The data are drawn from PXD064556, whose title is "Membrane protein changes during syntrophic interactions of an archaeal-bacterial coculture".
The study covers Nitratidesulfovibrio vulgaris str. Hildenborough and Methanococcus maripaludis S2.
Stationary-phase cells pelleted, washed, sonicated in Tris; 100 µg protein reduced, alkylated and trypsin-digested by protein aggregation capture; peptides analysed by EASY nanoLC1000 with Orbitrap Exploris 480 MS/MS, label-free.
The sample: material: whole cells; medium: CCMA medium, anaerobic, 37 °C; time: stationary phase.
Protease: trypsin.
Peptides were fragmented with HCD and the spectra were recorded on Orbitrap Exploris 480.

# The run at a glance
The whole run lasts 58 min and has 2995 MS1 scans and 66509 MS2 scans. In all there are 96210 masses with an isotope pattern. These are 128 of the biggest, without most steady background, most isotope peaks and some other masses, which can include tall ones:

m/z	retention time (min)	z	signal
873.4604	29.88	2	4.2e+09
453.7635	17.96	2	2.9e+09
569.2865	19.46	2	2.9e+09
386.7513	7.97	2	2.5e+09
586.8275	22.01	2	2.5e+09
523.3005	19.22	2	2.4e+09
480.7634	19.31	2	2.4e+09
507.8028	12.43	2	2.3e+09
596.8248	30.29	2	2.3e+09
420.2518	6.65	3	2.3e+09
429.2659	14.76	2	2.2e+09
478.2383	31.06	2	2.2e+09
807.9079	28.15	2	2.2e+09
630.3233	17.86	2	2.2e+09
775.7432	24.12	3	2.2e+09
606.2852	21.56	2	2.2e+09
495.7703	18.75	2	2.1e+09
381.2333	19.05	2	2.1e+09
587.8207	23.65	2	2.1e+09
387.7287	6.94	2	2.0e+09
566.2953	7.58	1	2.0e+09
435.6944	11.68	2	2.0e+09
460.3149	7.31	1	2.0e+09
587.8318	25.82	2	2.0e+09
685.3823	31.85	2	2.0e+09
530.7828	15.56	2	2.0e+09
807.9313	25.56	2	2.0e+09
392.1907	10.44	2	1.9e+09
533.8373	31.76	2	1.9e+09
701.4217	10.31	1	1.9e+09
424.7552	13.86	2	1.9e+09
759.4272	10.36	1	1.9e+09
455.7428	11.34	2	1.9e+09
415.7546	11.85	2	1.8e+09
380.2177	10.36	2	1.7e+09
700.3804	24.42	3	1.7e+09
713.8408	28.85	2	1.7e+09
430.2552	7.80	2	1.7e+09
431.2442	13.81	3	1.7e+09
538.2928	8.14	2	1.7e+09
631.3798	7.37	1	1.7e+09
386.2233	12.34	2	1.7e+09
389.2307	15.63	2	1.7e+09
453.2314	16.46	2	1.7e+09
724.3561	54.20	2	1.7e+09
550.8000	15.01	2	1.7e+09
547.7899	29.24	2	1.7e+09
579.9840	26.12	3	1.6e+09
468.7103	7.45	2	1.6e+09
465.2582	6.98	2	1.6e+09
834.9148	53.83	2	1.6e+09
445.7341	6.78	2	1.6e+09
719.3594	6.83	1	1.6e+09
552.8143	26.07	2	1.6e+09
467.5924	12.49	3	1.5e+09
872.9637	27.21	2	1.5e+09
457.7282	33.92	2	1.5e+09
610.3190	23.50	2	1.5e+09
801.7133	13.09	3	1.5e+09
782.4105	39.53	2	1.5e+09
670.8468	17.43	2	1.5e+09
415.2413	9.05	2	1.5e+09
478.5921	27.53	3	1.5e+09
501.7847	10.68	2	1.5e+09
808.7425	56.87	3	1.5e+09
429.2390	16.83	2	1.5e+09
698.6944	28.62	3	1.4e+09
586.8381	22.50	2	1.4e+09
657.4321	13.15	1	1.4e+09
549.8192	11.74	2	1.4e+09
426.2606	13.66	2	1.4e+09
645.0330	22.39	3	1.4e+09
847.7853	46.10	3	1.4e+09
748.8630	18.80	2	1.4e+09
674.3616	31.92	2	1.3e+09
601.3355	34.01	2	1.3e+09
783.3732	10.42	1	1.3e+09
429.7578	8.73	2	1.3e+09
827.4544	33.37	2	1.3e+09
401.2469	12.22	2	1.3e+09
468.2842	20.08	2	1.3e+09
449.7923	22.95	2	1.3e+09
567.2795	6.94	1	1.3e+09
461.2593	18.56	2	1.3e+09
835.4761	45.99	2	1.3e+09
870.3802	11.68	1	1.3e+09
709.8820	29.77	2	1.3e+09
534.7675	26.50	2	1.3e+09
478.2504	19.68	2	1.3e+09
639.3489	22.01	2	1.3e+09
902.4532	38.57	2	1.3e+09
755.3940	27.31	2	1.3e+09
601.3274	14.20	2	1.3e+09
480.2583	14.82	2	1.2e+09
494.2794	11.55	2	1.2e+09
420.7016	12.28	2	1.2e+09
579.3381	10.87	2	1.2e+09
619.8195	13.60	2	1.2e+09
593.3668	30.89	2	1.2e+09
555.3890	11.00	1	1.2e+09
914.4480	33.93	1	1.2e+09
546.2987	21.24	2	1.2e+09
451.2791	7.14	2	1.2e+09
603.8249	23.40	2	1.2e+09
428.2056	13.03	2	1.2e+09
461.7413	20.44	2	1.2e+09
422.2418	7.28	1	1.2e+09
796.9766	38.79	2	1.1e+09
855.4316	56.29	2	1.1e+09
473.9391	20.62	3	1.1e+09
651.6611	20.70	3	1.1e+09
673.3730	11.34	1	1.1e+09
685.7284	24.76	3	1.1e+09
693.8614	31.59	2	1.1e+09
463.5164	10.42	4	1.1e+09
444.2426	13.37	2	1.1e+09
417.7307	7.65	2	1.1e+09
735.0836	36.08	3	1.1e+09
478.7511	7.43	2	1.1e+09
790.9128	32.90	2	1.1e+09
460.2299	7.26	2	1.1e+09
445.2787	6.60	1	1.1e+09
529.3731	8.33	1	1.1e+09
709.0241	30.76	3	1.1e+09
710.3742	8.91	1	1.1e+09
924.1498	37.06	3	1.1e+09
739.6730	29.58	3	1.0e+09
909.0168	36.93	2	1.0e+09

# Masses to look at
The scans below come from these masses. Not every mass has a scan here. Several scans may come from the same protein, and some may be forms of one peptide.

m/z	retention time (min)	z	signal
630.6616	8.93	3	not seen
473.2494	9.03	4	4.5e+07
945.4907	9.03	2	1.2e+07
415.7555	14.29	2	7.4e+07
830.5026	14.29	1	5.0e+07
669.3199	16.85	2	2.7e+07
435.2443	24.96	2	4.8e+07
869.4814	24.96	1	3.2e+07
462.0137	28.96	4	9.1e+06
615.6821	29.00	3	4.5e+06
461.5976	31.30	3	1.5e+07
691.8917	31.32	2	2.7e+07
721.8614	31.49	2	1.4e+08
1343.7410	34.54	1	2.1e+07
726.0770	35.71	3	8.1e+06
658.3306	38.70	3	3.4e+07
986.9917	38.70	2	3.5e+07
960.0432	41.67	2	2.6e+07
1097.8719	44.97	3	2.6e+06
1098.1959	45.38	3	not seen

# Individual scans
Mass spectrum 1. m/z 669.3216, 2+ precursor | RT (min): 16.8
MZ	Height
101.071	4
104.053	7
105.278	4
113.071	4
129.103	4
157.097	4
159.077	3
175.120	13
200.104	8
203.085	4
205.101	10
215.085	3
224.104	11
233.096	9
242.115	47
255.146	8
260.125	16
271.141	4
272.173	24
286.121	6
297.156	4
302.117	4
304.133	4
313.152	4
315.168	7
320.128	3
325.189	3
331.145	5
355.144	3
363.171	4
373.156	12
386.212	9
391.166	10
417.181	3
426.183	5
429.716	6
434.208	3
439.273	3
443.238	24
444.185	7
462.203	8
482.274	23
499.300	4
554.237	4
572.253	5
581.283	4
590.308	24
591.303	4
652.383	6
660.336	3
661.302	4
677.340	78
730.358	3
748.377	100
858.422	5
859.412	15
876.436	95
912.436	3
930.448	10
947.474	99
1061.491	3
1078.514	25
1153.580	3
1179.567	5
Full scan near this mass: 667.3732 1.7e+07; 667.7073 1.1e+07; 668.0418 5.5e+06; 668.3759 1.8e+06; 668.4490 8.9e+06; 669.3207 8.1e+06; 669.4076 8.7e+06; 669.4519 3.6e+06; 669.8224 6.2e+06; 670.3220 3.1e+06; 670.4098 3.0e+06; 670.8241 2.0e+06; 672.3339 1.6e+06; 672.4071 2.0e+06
Candidates:
1. ASTMAQASFGNPR (prob. 99%)
Annotation:
imm. Q	101.071
imm. M	104.053
b2	159.077
y1	175.120
int. AQ	200.104
int. MA	203.085
int. TM-CO	205.101
int. TM-H2O	215.085
int. TM	233.096
b3-H2O	242.115
y2-NH3	255.146
b3	260.125
int. AQA	271.141
y2	272.173
int. TMA-H2O	286.121
int. STM-H2O	302.117
int. TMA	304.133
int. STM	320.128
int. MAQ	331.145
a4	363.171
b4-H2O	373.156
y3	386.212
b4	391.166
y8-H2O 2+	429.716
a5	434.208
y4	443.238
b5	462.203
b6-H2O	572.253
y11-H2O 2+	581.283
y5	590.308
b7	661.302
y6	677.340
y7	748.377
y8-H2O	858.422
y8-NH3	859.412
y8	876.436
y9-NH3	930.448
y9	947.474
y10-NH3	1061.491
y10	1078.514
y11	1179.567

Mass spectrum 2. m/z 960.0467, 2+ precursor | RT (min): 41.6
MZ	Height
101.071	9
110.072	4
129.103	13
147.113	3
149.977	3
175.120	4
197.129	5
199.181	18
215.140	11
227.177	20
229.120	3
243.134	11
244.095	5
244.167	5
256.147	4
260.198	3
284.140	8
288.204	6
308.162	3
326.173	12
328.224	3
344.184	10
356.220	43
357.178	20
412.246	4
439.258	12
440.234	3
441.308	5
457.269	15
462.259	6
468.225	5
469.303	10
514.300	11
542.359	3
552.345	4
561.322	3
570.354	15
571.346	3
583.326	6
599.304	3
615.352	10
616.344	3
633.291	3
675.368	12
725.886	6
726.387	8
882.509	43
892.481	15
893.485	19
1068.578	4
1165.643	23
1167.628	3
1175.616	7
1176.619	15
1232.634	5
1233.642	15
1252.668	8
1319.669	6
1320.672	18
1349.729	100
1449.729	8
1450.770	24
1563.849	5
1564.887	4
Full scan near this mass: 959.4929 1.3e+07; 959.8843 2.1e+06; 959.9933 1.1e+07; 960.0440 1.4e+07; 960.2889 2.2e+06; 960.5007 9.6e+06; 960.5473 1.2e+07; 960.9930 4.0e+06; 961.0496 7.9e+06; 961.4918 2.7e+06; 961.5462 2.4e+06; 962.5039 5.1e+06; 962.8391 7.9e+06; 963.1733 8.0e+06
Candidates:
1. LIEITPSPWPGITPELR (prob. 99%)
Annotation:
y1	175.120
int. IT-H2O	197.129
a2	199.181
int. IT	215.140
b2	227.177
int. IE	243.134
int. PW-CO	256.147
int. PW	284.140
y2	288.204
int. EIT-H2O	326.173
a3	328.224
int. EIT	344.184
b3	356.220
a4	441.308
int. IEIT	457.269
int. PSPW	468.225
b4	469.303
y4	514.300
a5	542.359
b5-H2O	552.345
b5	570.354
y10 2+	583.326
y5	615.352
y12 2+	675.368
y13 2+	725.886
y13 2+ isotope	726.387
y8	882.509
y9	1068.578
y10	1165.643
y11	1252.668
y12	1349.729
y13	1450.770
y14	1563.849
Likely interfering peptide: LDQLESGPWPSFVSDIK (2+), giving y1 147.113, b2 229.120, y2 260.198, b3 357.178, y4 462.259, b5 599.304, y8 892.481, y10 1175.616, y11 1232.634, y12 1319.669

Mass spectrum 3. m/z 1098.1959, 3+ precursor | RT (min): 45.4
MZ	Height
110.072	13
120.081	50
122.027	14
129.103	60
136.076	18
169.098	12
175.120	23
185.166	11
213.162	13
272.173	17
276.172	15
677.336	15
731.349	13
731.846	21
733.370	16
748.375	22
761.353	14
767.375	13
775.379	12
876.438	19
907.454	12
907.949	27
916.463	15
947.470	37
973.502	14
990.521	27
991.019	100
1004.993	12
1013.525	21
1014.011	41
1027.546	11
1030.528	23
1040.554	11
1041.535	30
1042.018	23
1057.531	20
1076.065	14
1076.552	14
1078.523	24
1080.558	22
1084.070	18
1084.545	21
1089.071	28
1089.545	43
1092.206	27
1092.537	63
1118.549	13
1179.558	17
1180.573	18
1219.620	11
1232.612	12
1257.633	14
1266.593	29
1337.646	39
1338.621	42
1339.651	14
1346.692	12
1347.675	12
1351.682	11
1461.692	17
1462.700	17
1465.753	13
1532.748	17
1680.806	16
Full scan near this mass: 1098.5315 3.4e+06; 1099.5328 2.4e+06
Candidates: unassigned

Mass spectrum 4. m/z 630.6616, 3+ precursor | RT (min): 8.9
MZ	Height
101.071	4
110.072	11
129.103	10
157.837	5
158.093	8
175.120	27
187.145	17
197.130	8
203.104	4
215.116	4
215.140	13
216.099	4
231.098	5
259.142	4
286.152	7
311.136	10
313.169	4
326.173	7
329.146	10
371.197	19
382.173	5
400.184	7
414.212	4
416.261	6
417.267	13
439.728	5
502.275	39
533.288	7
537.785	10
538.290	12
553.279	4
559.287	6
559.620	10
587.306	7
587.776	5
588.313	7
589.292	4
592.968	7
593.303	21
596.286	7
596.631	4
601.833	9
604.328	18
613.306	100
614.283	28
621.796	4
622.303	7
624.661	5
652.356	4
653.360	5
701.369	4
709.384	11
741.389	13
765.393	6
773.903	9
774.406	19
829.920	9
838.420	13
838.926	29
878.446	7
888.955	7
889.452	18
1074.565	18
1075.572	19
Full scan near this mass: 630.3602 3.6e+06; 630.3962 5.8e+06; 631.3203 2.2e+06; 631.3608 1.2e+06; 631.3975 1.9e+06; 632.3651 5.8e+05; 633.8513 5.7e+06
Candidates:
1. LTEENTKPVHHAMQVR (prob. 99%)
Annotation:
imm. Q	101.071
imm. H	110.072
y1-NH3	158.093
y1	175.120
a2	187.145
b2-H2O	197.130
b2	215.140
b3-H2O	326.173
y6 2+	371.197
y7 2+	439.728
y4	533.288
y9 2+	537.785
y9 2+ isotope	538.290
y14 3+	559.287
y14 3+ isotope	559.620
y5-NH3	587.306
y15 3+	592.968
y10 2+	601.833
y5	604.328
prec-H2O 3+	624.661
y11 2+	652.356
y12 2+	709.384
y6	741.389
y13-NH3 2+	765.393
y13 2+	773.903
y14-NH3 2+	829.920
y14 2+	838.420
y7	878.446
y15 2+	888.955
y9	1074.565
y9 isotope	1075.572

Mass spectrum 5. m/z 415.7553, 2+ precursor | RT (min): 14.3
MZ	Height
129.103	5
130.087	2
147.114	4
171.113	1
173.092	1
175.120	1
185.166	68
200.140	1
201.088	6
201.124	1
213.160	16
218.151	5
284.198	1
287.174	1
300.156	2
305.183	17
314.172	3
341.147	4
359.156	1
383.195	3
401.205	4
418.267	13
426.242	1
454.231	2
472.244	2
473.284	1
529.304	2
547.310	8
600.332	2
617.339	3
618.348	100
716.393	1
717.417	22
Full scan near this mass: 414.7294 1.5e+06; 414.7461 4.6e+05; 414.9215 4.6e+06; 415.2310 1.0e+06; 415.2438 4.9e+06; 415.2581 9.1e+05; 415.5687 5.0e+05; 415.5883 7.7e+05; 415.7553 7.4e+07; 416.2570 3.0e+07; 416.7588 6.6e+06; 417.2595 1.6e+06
Candidates:
1. LVAEISAK (prob. 99%)
Annotation:
y1-H2O	129.103
y1-NH3	130.087
y1	147.114
int. VA	171.113
int. AE-CO	173.092
a2	185.166
y2-H2O	200.140
int. AE	201.088
y2-NH3	201.124
b2	213.160
y2	218.151
b3	284.198
y3-H2O	287.174
int. VAE	300.156
y3	305.183
int. AEI	314.172
int. AEIS	401.205
y4	418.267
y5-H2O	529.304
y5	547.310
y6-H2O	600.332
y6	618.348
y7	717.417

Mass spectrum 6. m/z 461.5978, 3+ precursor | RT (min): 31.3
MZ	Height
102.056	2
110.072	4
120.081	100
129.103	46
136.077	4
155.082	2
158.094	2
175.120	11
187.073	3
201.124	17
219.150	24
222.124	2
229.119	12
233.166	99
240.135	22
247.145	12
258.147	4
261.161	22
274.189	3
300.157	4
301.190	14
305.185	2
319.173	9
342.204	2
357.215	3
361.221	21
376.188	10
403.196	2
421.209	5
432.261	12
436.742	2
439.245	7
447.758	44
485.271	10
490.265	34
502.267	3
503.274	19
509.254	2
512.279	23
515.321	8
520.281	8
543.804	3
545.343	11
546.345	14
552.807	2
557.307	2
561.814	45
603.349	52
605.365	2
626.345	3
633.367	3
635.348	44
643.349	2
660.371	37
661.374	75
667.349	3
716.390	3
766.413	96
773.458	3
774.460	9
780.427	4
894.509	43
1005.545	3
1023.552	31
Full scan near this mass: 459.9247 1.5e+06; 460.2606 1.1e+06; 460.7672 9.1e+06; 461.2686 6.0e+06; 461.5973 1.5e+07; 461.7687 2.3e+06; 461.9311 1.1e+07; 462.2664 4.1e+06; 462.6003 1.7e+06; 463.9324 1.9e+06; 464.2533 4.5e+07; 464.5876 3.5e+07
Candidates:
1. LFVEKYLESVR (prob. 99%)
Annotation:
imm. E	102.056
imm. F	120.081
imm. Y	136.077
y1-NH3	158.094
y1	175.120
int. VE-CO	201.124
int. FV-CO	219.150
int. VE	229.119
a2	233.166
int. EK-H2O	240.135
int. FV	247.145
int. EK	258.147
b2	261.161
y2	274.189
int. VEK	357.215
y3	361.221
int. EKY	421.209
y7-NH3 2+	439.245
y7 2+	447.758
y4	490.265
b8-NH3 2+	503.274
y8 2+	512.279
int. VEKY	520.281
y9-H2O 2+	552.807
y9 2+	561.814
y5	603.349
y10-H2O 2+	626.345
y10 2+	635.348
y6	766.413
b6	780.427
y7	894.509
y8	1023.552
Likely interfering peptide: FIDLLGSR (2+), giving y3 319.173, b3 376.188, y4 432.261, y5 545.343, y6 660.371, y7 773.458

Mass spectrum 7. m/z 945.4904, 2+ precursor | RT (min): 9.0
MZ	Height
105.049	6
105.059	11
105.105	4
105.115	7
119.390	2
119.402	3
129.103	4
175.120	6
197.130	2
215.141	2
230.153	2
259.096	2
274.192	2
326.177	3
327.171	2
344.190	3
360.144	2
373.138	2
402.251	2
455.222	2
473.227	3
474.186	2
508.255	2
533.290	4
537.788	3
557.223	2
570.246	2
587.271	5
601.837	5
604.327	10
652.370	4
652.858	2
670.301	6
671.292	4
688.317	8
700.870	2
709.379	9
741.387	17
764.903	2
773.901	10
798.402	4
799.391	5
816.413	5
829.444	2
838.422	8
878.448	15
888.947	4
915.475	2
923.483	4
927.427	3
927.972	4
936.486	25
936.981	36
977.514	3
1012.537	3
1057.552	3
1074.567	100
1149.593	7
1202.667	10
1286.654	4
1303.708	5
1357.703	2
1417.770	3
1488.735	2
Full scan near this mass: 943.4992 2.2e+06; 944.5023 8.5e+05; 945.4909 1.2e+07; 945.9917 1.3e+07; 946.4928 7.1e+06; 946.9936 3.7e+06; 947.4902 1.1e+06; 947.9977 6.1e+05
The same neutral mass as scan 4, in a different charge state and at about the same time. Shared peaks include that scan's y7, y9, y9 2+, y10 2+, y12 2+, y13 2+, y14 2+ and y15 2+.
Candidates:
1. LTEENTKPVHHAMQVR (prob. 99%)
Annotation:
y1	175.120
b2-H2O	197.130
b2	215.141
int. TK	230.153
int. EE	259.096
y2	274.192
b3-H2O	326.177
int. TEE	360.144
int. EEN	373.138
y3	402.251
b4-H2O	455.222
b4	473.227
int. TEEN	474.186
y4	533.290
y9 2+	537.788
b5-NH3	570.246
b5	587.271
y10 2+	601.837
y5	604.327
b6-H2O	670.301
b6-NH3	671.292
b6	688.317
y12-NH3 2+	700.870
y12 2+	709.379
y6	741.387
y13-H2O 2+	764.903
y13 2+	773.901
b7-H2O	798.402
b7-NH3	799.391
b7	816.413
y14 2+	838.422
y7	878.448
y15 2+	888.947
prec-H2O 2+	936.486
prec-NH3 2+	936.981
y8	977.514
b9	1012.537
y9-NH3	1057.552
y9	1074.567
b10	1149.593
y10	1202.667
b11	1286.654
y11	1303.708
b12	1357.703
y12	1417.770
b13	1488.735

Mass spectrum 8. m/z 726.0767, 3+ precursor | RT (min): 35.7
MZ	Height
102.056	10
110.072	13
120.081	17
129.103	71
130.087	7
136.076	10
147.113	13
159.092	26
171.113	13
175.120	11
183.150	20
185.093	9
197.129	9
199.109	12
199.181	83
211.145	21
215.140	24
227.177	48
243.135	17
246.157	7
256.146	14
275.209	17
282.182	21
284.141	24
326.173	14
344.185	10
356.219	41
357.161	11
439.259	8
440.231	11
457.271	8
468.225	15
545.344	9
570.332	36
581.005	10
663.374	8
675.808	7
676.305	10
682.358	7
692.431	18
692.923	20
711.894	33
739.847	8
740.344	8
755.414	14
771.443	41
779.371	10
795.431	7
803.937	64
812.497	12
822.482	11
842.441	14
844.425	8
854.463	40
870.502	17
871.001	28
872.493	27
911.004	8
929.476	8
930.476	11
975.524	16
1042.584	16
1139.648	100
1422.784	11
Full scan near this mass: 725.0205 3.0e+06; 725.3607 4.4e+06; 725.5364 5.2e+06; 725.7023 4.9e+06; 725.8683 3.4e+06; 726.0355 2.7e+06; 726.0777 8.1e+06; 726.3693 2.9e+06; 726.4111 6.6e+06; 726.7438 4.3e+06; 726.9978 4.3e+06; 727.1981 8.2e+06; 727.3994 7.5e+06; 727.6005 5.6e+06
Against scan 2, the neutral mass is about 257.13 Da heavier. The peaks in common include scan 2's b2 and b3. Shifted by that mass: that scan's y2 to 545.344 (y4 here), y4 to 771.443 (y6 here), y5 to 872.493 (y7 here), y8 to 1139.648 (y10 here), y10 to 1422.784 (y12 here).
Candidates:
1. LIEITPSPWPGITPELREK (prob. 99%)
Annotation:
imm. E	102.056
y1-H2O	129.103
y1-NH3	130.087
y1	147.113
imm. W	159.092
int. GI	171.113
int. PS	185.093
int. IT-H2O	197.129
int. TP	199.109
a2	199.181
int. IT	215.140
b2	227.177
int. IE	243.135
int. PW-CO	256.146
int. PW	284.141
int. EIT-H2O	326.173
int. EIT	344.185
b3	356.219
int. IEIT	457.271
int. PSPW	468.225
y4	545.344
y10 2+	570.332
y11 2+	663.374
y12 2+	711.894
y13 2+	755.414
y6	771.443
y14-NH3 2+	795.431
y14 2+	803.937
y15 2+	854.463
y7	872.493
y16 2+	911.004
y17 2+	975.524
y9	1042.584
y10	1139.648
y12	1422.784

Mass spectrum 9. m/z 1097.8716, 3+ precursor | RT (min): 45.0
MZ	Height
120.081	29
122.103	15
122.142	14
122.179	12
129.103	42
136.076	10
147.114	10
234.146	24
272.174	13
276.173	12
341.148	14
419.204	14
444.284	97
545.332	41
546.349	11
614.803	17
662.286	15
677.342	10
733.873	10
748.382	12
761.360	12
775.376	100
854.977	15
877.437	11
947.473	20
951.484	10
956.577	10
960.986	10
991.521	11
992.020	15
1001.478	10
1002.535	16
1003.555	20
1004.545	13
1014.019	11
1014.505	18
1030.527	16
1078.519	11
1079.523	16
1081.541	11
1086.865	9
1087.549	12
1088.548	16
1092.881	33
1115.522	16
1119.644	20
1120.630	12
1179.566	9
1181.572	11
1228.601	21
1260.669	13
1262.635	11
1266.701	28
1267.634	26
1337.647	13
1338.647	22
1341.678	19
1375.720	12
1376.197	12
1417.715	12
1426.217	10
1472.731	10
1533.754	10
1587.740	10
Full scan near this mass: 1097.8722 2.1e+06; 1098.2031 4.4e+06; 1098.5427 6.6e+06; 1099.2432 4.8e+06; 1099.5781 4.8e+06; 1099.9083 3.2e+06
Compared with scan 1, the neutral mass is about 1953.96 Da heavier. Recurring here: scan 1's y2, y6, y7, y9, y10 and y11.
Candidates:
1. GIFAIRDESELDDAFFKASTMAQASFGNPR (prob. 60%)
Annotation:
imm. F	120.081
y2	272.174
y6	677.342
y7	748.382
y9	947.473
y10	1078.519
y11	1179.566
y13	1337.647

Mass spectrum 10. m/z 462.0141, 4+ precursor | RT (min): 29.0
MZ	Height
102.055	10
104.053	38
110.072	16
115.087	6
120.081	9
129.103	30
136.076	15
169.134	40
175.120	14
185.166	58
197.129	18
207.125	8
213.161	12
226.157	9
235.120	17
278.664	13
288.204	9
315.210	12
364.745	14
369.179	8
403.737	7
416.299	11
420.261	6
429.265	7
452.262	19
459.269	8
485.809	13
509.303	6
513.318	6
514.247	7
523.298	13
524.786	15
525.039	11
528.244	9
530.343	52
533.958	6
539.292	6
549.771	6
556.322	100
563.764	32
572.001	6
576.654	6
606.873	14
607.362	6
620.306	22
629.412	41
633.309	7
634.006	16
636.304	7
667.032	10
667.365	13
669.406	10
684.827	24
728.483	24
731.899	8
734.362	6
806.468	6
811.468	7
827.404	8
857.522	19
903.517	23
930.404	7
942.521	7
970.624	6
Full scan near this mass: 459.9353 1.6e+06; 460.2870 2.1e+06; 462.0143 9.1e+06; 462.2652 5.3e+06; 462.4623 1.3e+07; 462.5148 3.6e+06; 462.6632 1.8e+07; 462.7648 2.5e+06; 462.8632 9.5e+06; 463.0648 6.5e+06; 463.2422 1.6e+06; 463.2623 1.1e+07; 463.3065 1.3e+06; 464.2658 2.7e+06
Candidates:
1. MPKFEPVLPHIPGQVR (prob. 99%)
Annotation:
imm. E	102.055
imm. M	104.053
imm. H	110.072
imm. F	120.081
y1	175.120
y5 2+	278.664
y7 2+	403.737
y8 2+	452.262
y4	459.269
y5-NH3	539.292
y5	556.322
y15 3+	572.001
y11 2+	606.873
b5	633.309
y6	669.406
y7	806.468
y8	903.517
b8	942.521
Likely interfering peptide: VIPVGDKHEEYALEVVNKLR (5+), giving b2 213.161, y2 288.204, y3 416.299, y4 530.343, y5 629.412, y6 728.483, y7 857.522

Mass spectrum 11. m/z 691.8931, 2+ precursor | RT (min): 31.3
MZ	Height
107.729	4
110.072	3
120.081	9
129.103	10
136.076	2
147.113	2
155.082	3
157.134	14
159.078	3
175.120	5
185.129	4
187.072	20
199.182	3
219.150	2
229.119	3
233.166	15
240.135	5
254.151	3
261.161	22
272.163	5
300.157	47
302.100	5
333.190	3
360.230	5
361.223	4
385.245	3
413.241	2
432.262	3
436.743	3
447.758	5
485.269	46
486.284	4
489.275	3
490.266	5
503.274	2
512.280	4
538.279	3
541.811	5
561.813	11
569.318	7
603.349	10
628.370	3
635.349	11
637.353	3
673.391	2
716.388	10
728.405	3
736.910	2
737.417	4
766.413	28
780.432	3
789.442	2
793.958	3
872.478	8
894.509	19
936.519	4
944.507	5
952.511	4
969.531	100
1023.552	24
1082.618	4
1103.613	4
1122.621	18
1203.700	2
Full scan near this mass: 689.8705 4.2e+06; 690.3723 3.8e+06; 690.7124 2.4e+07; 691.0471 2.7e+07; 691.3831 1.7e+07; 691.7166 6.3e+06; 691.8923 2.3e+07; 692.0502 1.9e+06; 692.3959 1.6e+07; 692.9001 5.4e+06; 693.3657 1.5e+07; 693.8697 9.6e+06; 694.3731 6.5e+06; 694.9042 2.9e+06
Same neutral mass as scan 6, in a different charge state and at about the same time. Shared peaks include that scan's y5, y6, y7, y7 2+, y8, y8 2+, y9 2+ and y10 2+.
Candidates:
1. LFVEKYLESVR (prob. 99%)
Annotation:
imm. F	120.081
imm. Y	136.076
y1	175.120
a2	233.166
b2	261.161
b3	360.230
y3	361.223
y7 2+	447.758
b4	489.275
y4	490.266
b8-NH3 2+	503.274
y8 2+	512.280
y9 2+	561.813
y5	603.349
y10 2+	635.349
y6	766.413
b6	780.432
y7	894.509
y8	1023.552
y9	1122.621

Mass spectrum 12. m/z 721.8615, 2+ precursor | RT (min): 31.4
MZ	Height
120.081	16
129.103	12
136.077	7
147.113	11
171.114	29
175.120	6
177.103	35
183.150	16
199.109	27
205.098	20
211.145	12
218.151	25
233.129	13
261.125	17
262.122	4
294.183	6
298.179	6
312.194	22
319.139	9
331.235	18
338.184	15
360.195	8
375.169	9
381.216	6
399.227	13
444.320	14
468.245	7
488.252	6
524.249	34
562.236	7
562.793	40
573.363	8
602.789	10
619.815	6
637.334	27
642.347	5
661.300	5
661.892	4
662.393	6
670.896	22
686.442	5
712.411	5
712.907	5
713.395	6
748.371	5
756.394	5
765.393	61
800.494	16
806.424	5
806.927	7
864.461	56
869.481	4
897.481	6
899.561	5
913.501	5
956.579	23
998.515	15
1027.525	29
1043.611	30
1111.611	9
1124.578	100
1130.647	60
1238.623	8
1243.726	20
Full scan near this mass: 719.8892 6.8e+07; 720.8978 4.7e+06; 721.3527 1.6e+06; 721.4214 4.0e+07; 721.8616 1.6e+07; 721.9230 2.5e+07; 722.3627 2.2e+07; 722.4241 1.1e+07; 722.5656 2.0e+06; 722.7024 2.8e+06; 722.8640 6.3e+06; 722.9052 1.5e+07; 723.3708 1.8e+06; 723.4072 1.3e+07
Candidates:
1. GFNPYVQLGEYR (prob. 99%)
Annotation:
imm. F	120.081
imm. Y	136.077
int. LG	171.114
y1	175.120
a2	177.103
b2	205.098
int. PY-CO	233.129
int. PY	261.125
int. FN	262.122
b3	319.139
y2	338.184
int. PYV	360.195
int. NPY	375.169
int. PYVQ	488.252
y4	524.249
b5-NH3	562.236
y9 2+	562.793
y10 2+	619.815
y5	637.334
b6-NH3	661.300
y6-NH3	748.371
y6	765.393
y7	864.461
y8	1027.525
y9	1124.578
y10	1238.623
Likely interfering peptide: TPLSSGVNLEIIAK (2+), giving y1 147.113, b2 199.109, y2 218.151, b3 312.194, y3 331.235, b4 399.227, y4 444.320, y5 573.363, b7 642.347, b8 756.394, y7 800.494, b9 869.481, y8 899.561, y9 956.579, b10 998.515, y10 1043.611, b11 1111.611, y11 1130.647, y12 1243.726

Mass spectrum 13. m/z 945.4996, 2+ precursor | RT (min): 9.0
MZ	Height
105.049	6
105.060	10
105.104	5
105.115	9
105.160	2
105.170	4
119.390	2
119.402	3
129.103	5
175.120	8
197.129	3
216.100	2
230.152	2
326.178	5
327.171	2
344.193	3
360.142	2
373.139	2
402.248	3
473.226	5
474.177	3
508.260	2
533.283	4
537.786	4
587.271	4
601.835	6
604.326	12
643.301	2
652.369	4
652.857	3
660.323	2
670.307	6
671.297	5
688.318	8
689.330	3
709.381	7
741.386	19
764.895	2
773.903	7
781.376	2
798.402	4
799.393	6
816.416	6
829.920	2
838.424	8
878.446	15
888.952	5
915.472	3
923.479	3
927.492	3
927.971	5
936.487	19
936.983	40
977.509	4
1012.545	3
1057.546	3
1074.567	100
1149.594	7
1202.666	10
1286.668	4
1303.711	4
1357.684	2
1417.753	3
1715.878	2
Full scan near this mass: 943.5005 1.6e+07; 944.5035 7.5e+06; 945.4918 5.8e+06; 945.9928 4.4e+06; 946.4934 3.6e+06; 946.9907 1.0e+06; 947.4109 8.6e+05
The same precursor as scan 7 and at about the same time. Shared peaks include that scan's y10, y10 2+, y11, y12, y12 2+, y13 2+, y14 2+ and y15 2+.
Candidates:
1. LTEENTKPVHHAMQVR (prob. 90%)
Annotation:
y1	175.120
b2-H2O	197.129
int. NT	216.100
int. TK	230.152
int. NTK	344.193
int. TEE	360.142
int. EEN	373.139
y3	402.248
b4	473.226
y9 2+	537.786
b5	587.271
y10 2+	601.835
y5	604.326
a6	660.323
b6-H2O	670.307
b6-NH3	671.297
b6	688.318
y12 2+	709.381
y6	741.386
y13-H2O 2+	764.895
y13 2+	773.903
b7-H2O	798.402
b7-NH3	799.393
b7	816.416
y14 2+	838.424
y7	878.446
y15 2+	888.952
prec-H2O 2+	936.487
prec-NH3 2+	936.983
y8	977.509
y9-NH3	1057.546
y9	1074.567
b10	1149.594
y10	1202.666
y11	1303.711
b12	1357.684
y12	1417.753

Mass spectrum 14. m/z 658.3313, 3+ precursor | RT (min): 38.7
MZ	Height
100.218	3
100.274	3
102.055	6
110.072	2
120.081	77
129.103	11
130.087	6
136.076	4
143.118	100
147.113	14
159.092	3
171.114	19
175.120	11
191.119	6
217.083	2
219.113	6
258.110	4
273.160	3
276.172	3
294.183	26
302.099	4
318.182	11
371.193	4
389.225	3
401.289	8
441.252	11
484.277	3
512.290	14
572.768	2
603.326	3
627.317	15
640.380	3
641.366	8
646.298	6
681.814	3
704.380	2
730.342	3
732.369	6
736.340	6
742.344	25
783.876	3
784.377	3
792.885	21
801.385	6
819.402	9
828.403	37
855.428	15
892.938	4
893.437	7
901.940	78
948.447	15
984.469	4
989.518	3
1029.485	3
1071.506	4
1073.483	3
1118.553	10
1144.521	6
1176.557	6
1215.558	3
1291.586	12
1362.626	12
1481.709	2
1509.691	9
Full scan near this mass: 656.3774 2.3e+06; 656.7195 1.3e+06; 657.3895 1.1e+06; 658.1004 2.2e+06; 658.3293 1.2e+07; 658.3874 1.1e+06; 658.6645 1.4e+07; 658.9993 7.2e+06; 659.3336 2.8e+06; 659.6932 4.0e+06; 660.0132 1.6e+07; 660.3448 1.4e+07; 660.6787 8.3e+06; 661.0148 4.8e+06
Candidates:
1. GIFAIRDESELDDAFFK (prob. 99%)
Annotation:
imm. E	102.055
imm. F	120.081
y1-H2O	129.103
y1-NH3	130.087
a2	143.118
y1	147.113
b2	171.114
int. FA-CO	191.119
int. ES	217.083
int. FA	219.113
y2-H2O	276.172
y2	294.183
int. DDA	302.099
b3	318.182
y3	441.252
y4	512.290
y5	627.317
y12 2+	736.340
y6	742.344
y13-H2O 2+	783.876
y13-NH3 2+	784.377
y13 2+	792.885
y14-H2O 2+	819.402
y14 2+	828.403
y7	855.428
y15-H2O 2+	892.938
y15-H2O 2+ isotope	893.437
y15 2+	901.940
y8	984.469
b9	989.518
y9	1071.506
b10	1118.553

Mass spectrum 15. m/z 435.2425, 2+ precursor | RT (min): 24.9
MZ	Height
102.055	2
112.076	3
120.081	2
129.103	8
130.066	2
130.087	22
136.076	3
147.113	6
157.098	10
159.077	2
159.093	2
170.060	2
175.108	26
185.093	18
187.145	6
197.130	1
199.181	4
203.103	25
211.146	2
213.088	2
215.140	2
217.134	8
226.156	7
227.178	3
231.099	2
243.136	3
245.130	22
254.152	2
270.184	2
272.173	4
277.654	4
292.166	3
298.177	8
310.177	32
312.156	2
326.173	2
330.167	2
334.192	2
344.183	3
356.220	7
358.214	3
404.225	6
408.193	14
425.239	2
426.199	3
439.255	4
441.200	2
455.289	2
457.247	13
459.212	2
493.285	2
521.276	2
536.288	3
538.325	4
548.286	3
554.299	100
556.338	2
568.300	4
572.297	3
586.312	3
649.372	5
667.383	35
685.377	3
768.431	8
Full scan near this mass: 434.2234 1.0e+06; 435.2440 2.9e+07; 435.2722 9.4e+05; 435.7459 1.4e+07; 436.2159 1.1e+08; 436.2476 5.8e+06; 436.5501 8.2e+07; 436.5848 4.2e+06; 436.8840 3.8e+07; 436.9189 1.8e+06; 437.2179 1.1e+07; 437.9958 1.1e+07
Candidates:
1. TTIPFYK (prob. 99%)
Annotation:
imm. F	120.081
y1-H2O	129.103
y1-NH3	130.087
imm. Y	136.076
y1	147.113
a2	175.108
b2-H2O	185.093
int. TI-CO	187.145
int. TI-H2O	197.130
b2	203.103
int. IP	211.146
int. TI	215.140
int. PF-CO	217.134
int. PF	245.130
y4 2+	277.654
y2-H2O	292.166
b3-H2O	298.177
y2	310.177
y5 2+	334.192
int. IPF	358.214
int. PFY	408.193
y3	457.247
int. IPFY	521.276
y4-H2O	536.288
y4	554.299
y5	667.383
y6	768.431

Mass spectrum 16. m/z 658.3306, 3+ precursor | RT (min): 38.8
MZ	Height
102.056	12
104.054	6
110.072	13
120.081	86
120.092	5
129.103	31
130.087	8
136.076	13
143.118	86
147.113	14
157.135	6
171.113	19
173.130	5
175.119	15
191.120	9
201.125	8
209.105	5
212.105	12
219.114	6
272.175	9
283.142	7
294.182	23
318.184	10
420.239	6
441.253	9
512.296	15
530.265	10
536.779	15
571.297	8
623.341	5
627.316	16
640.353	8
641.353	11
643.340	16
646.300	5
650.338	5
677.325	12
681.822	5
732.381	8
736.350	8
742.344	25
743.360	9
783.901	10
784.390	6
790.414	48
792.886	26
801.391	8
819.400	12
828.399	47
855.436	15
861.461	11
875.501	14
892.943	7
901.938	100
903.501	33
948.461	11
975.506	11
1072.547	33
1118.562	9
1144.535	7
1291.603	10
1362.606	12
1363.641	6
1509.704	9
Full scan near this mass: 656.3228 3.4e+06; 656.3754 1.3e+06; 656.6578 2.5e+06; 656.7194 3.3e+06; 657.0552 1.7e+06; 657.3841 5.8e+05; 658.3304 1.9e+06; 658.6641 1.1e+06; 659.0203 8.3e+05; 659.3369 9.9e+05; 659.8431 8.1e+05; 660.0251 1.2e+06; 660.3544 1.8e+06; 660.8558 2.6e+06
The same precursor as scan 14 and at about the same time. The peaks in common include that scan's y4, y5, y6, y7, y12 2+, y13 2+, y14 2+ and y15 2+.
Candidates:
1. GIFAIRDESELDDAFFK (prob. 99%)
Annotation:
imm. E	102.056
imm. F	120.081
y1-H2O	129.103
y1-NH3	130.087
a2	143.118
y1	147.113
b2	171.113
int. FA-CO	191.120
int. FA	219.114
y2	294.182
b3	318.184
y3	441.253
y4	512.296
y5	627.316
y12 2+	736.350
y6	742.344
y13 2+	792.886
y14-H2O 2+	819.400
y14 2+	828.399
y7	855.436
y15-H2O 2+	892.943
y15 2+	901.938
b10	1118.562
Likely interfering peptide: ERYDLLIPNAFLEEPR (3+), giving y1 175.119, y2 272.175, b5 677.325, b6 790.414, b7 903.501, y9 1072.547

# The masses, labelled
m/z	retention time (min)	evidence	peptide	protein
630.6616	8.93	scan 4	LTEENTKPVHHAMQVR	pyruvate carboxylase (A0A0H3A7S6)
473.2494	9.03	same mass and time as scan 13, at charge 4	LTEENTKPVHHAMQVR	pyruvate carboxylase (A0A0H3A7S6)
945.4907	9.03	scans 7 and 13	LTEENTKPVHHAMQVR	pyruvate carboxylase (A0A0H3A7S6)
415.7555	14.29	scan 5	LVAEISAK	pyruvate carboxylase (A0A0H3A7S6)
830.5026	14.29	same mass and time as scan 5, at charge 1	LVAEISAK	pyruvate carboxylase (A0A0H3A7S6)
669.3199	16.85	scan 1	ASTMAQASFGNPR	pyruvate carboxylase (A0A0H3A7S6)
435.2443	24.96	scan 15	TTIPFYK	pyruvate carboxylase (A0A0H3A7S6)
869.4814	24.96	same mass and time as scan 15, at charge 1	TTIPFYK	pyruvate carboxylase (A0A0H3A7S6)
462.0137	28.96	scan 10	MPKFEPVLPHIPGQVR	pyruvate carboxylase (A0A0H3A7S6)
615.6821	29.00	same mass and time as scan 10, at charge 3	MPKFEPVLPHIPGQVR	pyruvate carboxylase (A0A0H3A7S6)
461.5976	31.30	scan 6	LFVEKYLESVR	pyruvate carboxylase (A0A0H3A7S6)
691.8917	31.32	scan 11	LFVEKYLESVR	pyruvate carboxylase (A0A0H3A7S6)
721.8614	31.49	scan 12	GFNPYVQLGEYR	pyruvate carboxylase (A0A0H3A7S6)
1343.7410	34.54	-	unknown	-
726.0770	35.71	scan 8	LIEITPSPWPGITPELREK	pyruvate carboxylase (A0A0H3A7S6)
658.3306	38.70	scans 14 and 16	GIFAIRDESELDDAFFK	pyruvate carboxylase (A0A0H3A7S6)
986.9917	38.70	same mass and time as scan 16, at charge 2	GIFAIRDESELDDAFFK	pyruvate carboxylase (A0A0H3A7S6)
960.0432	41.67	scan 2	LIEITPSPWPGITPELR	pyruvate carboxylase (A0A0H3A7S6)
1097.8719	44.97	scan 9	GIFAIRDESELDDAFFKASTMAQASFGNPR (uncertain)	pyruvate carboxylase (A0A0H3A7S6), if the peptide is right
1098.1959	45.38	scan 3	unknown	-

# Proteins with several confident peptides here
- Scans 1, 2, 4, 5, 6, 7, 8, 10, 11, 12, 13, 14, 15 and 16: 10 peptides of pyruvate carboxylase (Dvul_1328, A0A0H3A7S6, Nitratidesulfovibrio vulgaris). These scans cover residues 178-218, 249-267, 336-351, 430-436, 476-495 and 502-517 of its 1234 residues. Scan 9 may belong here too.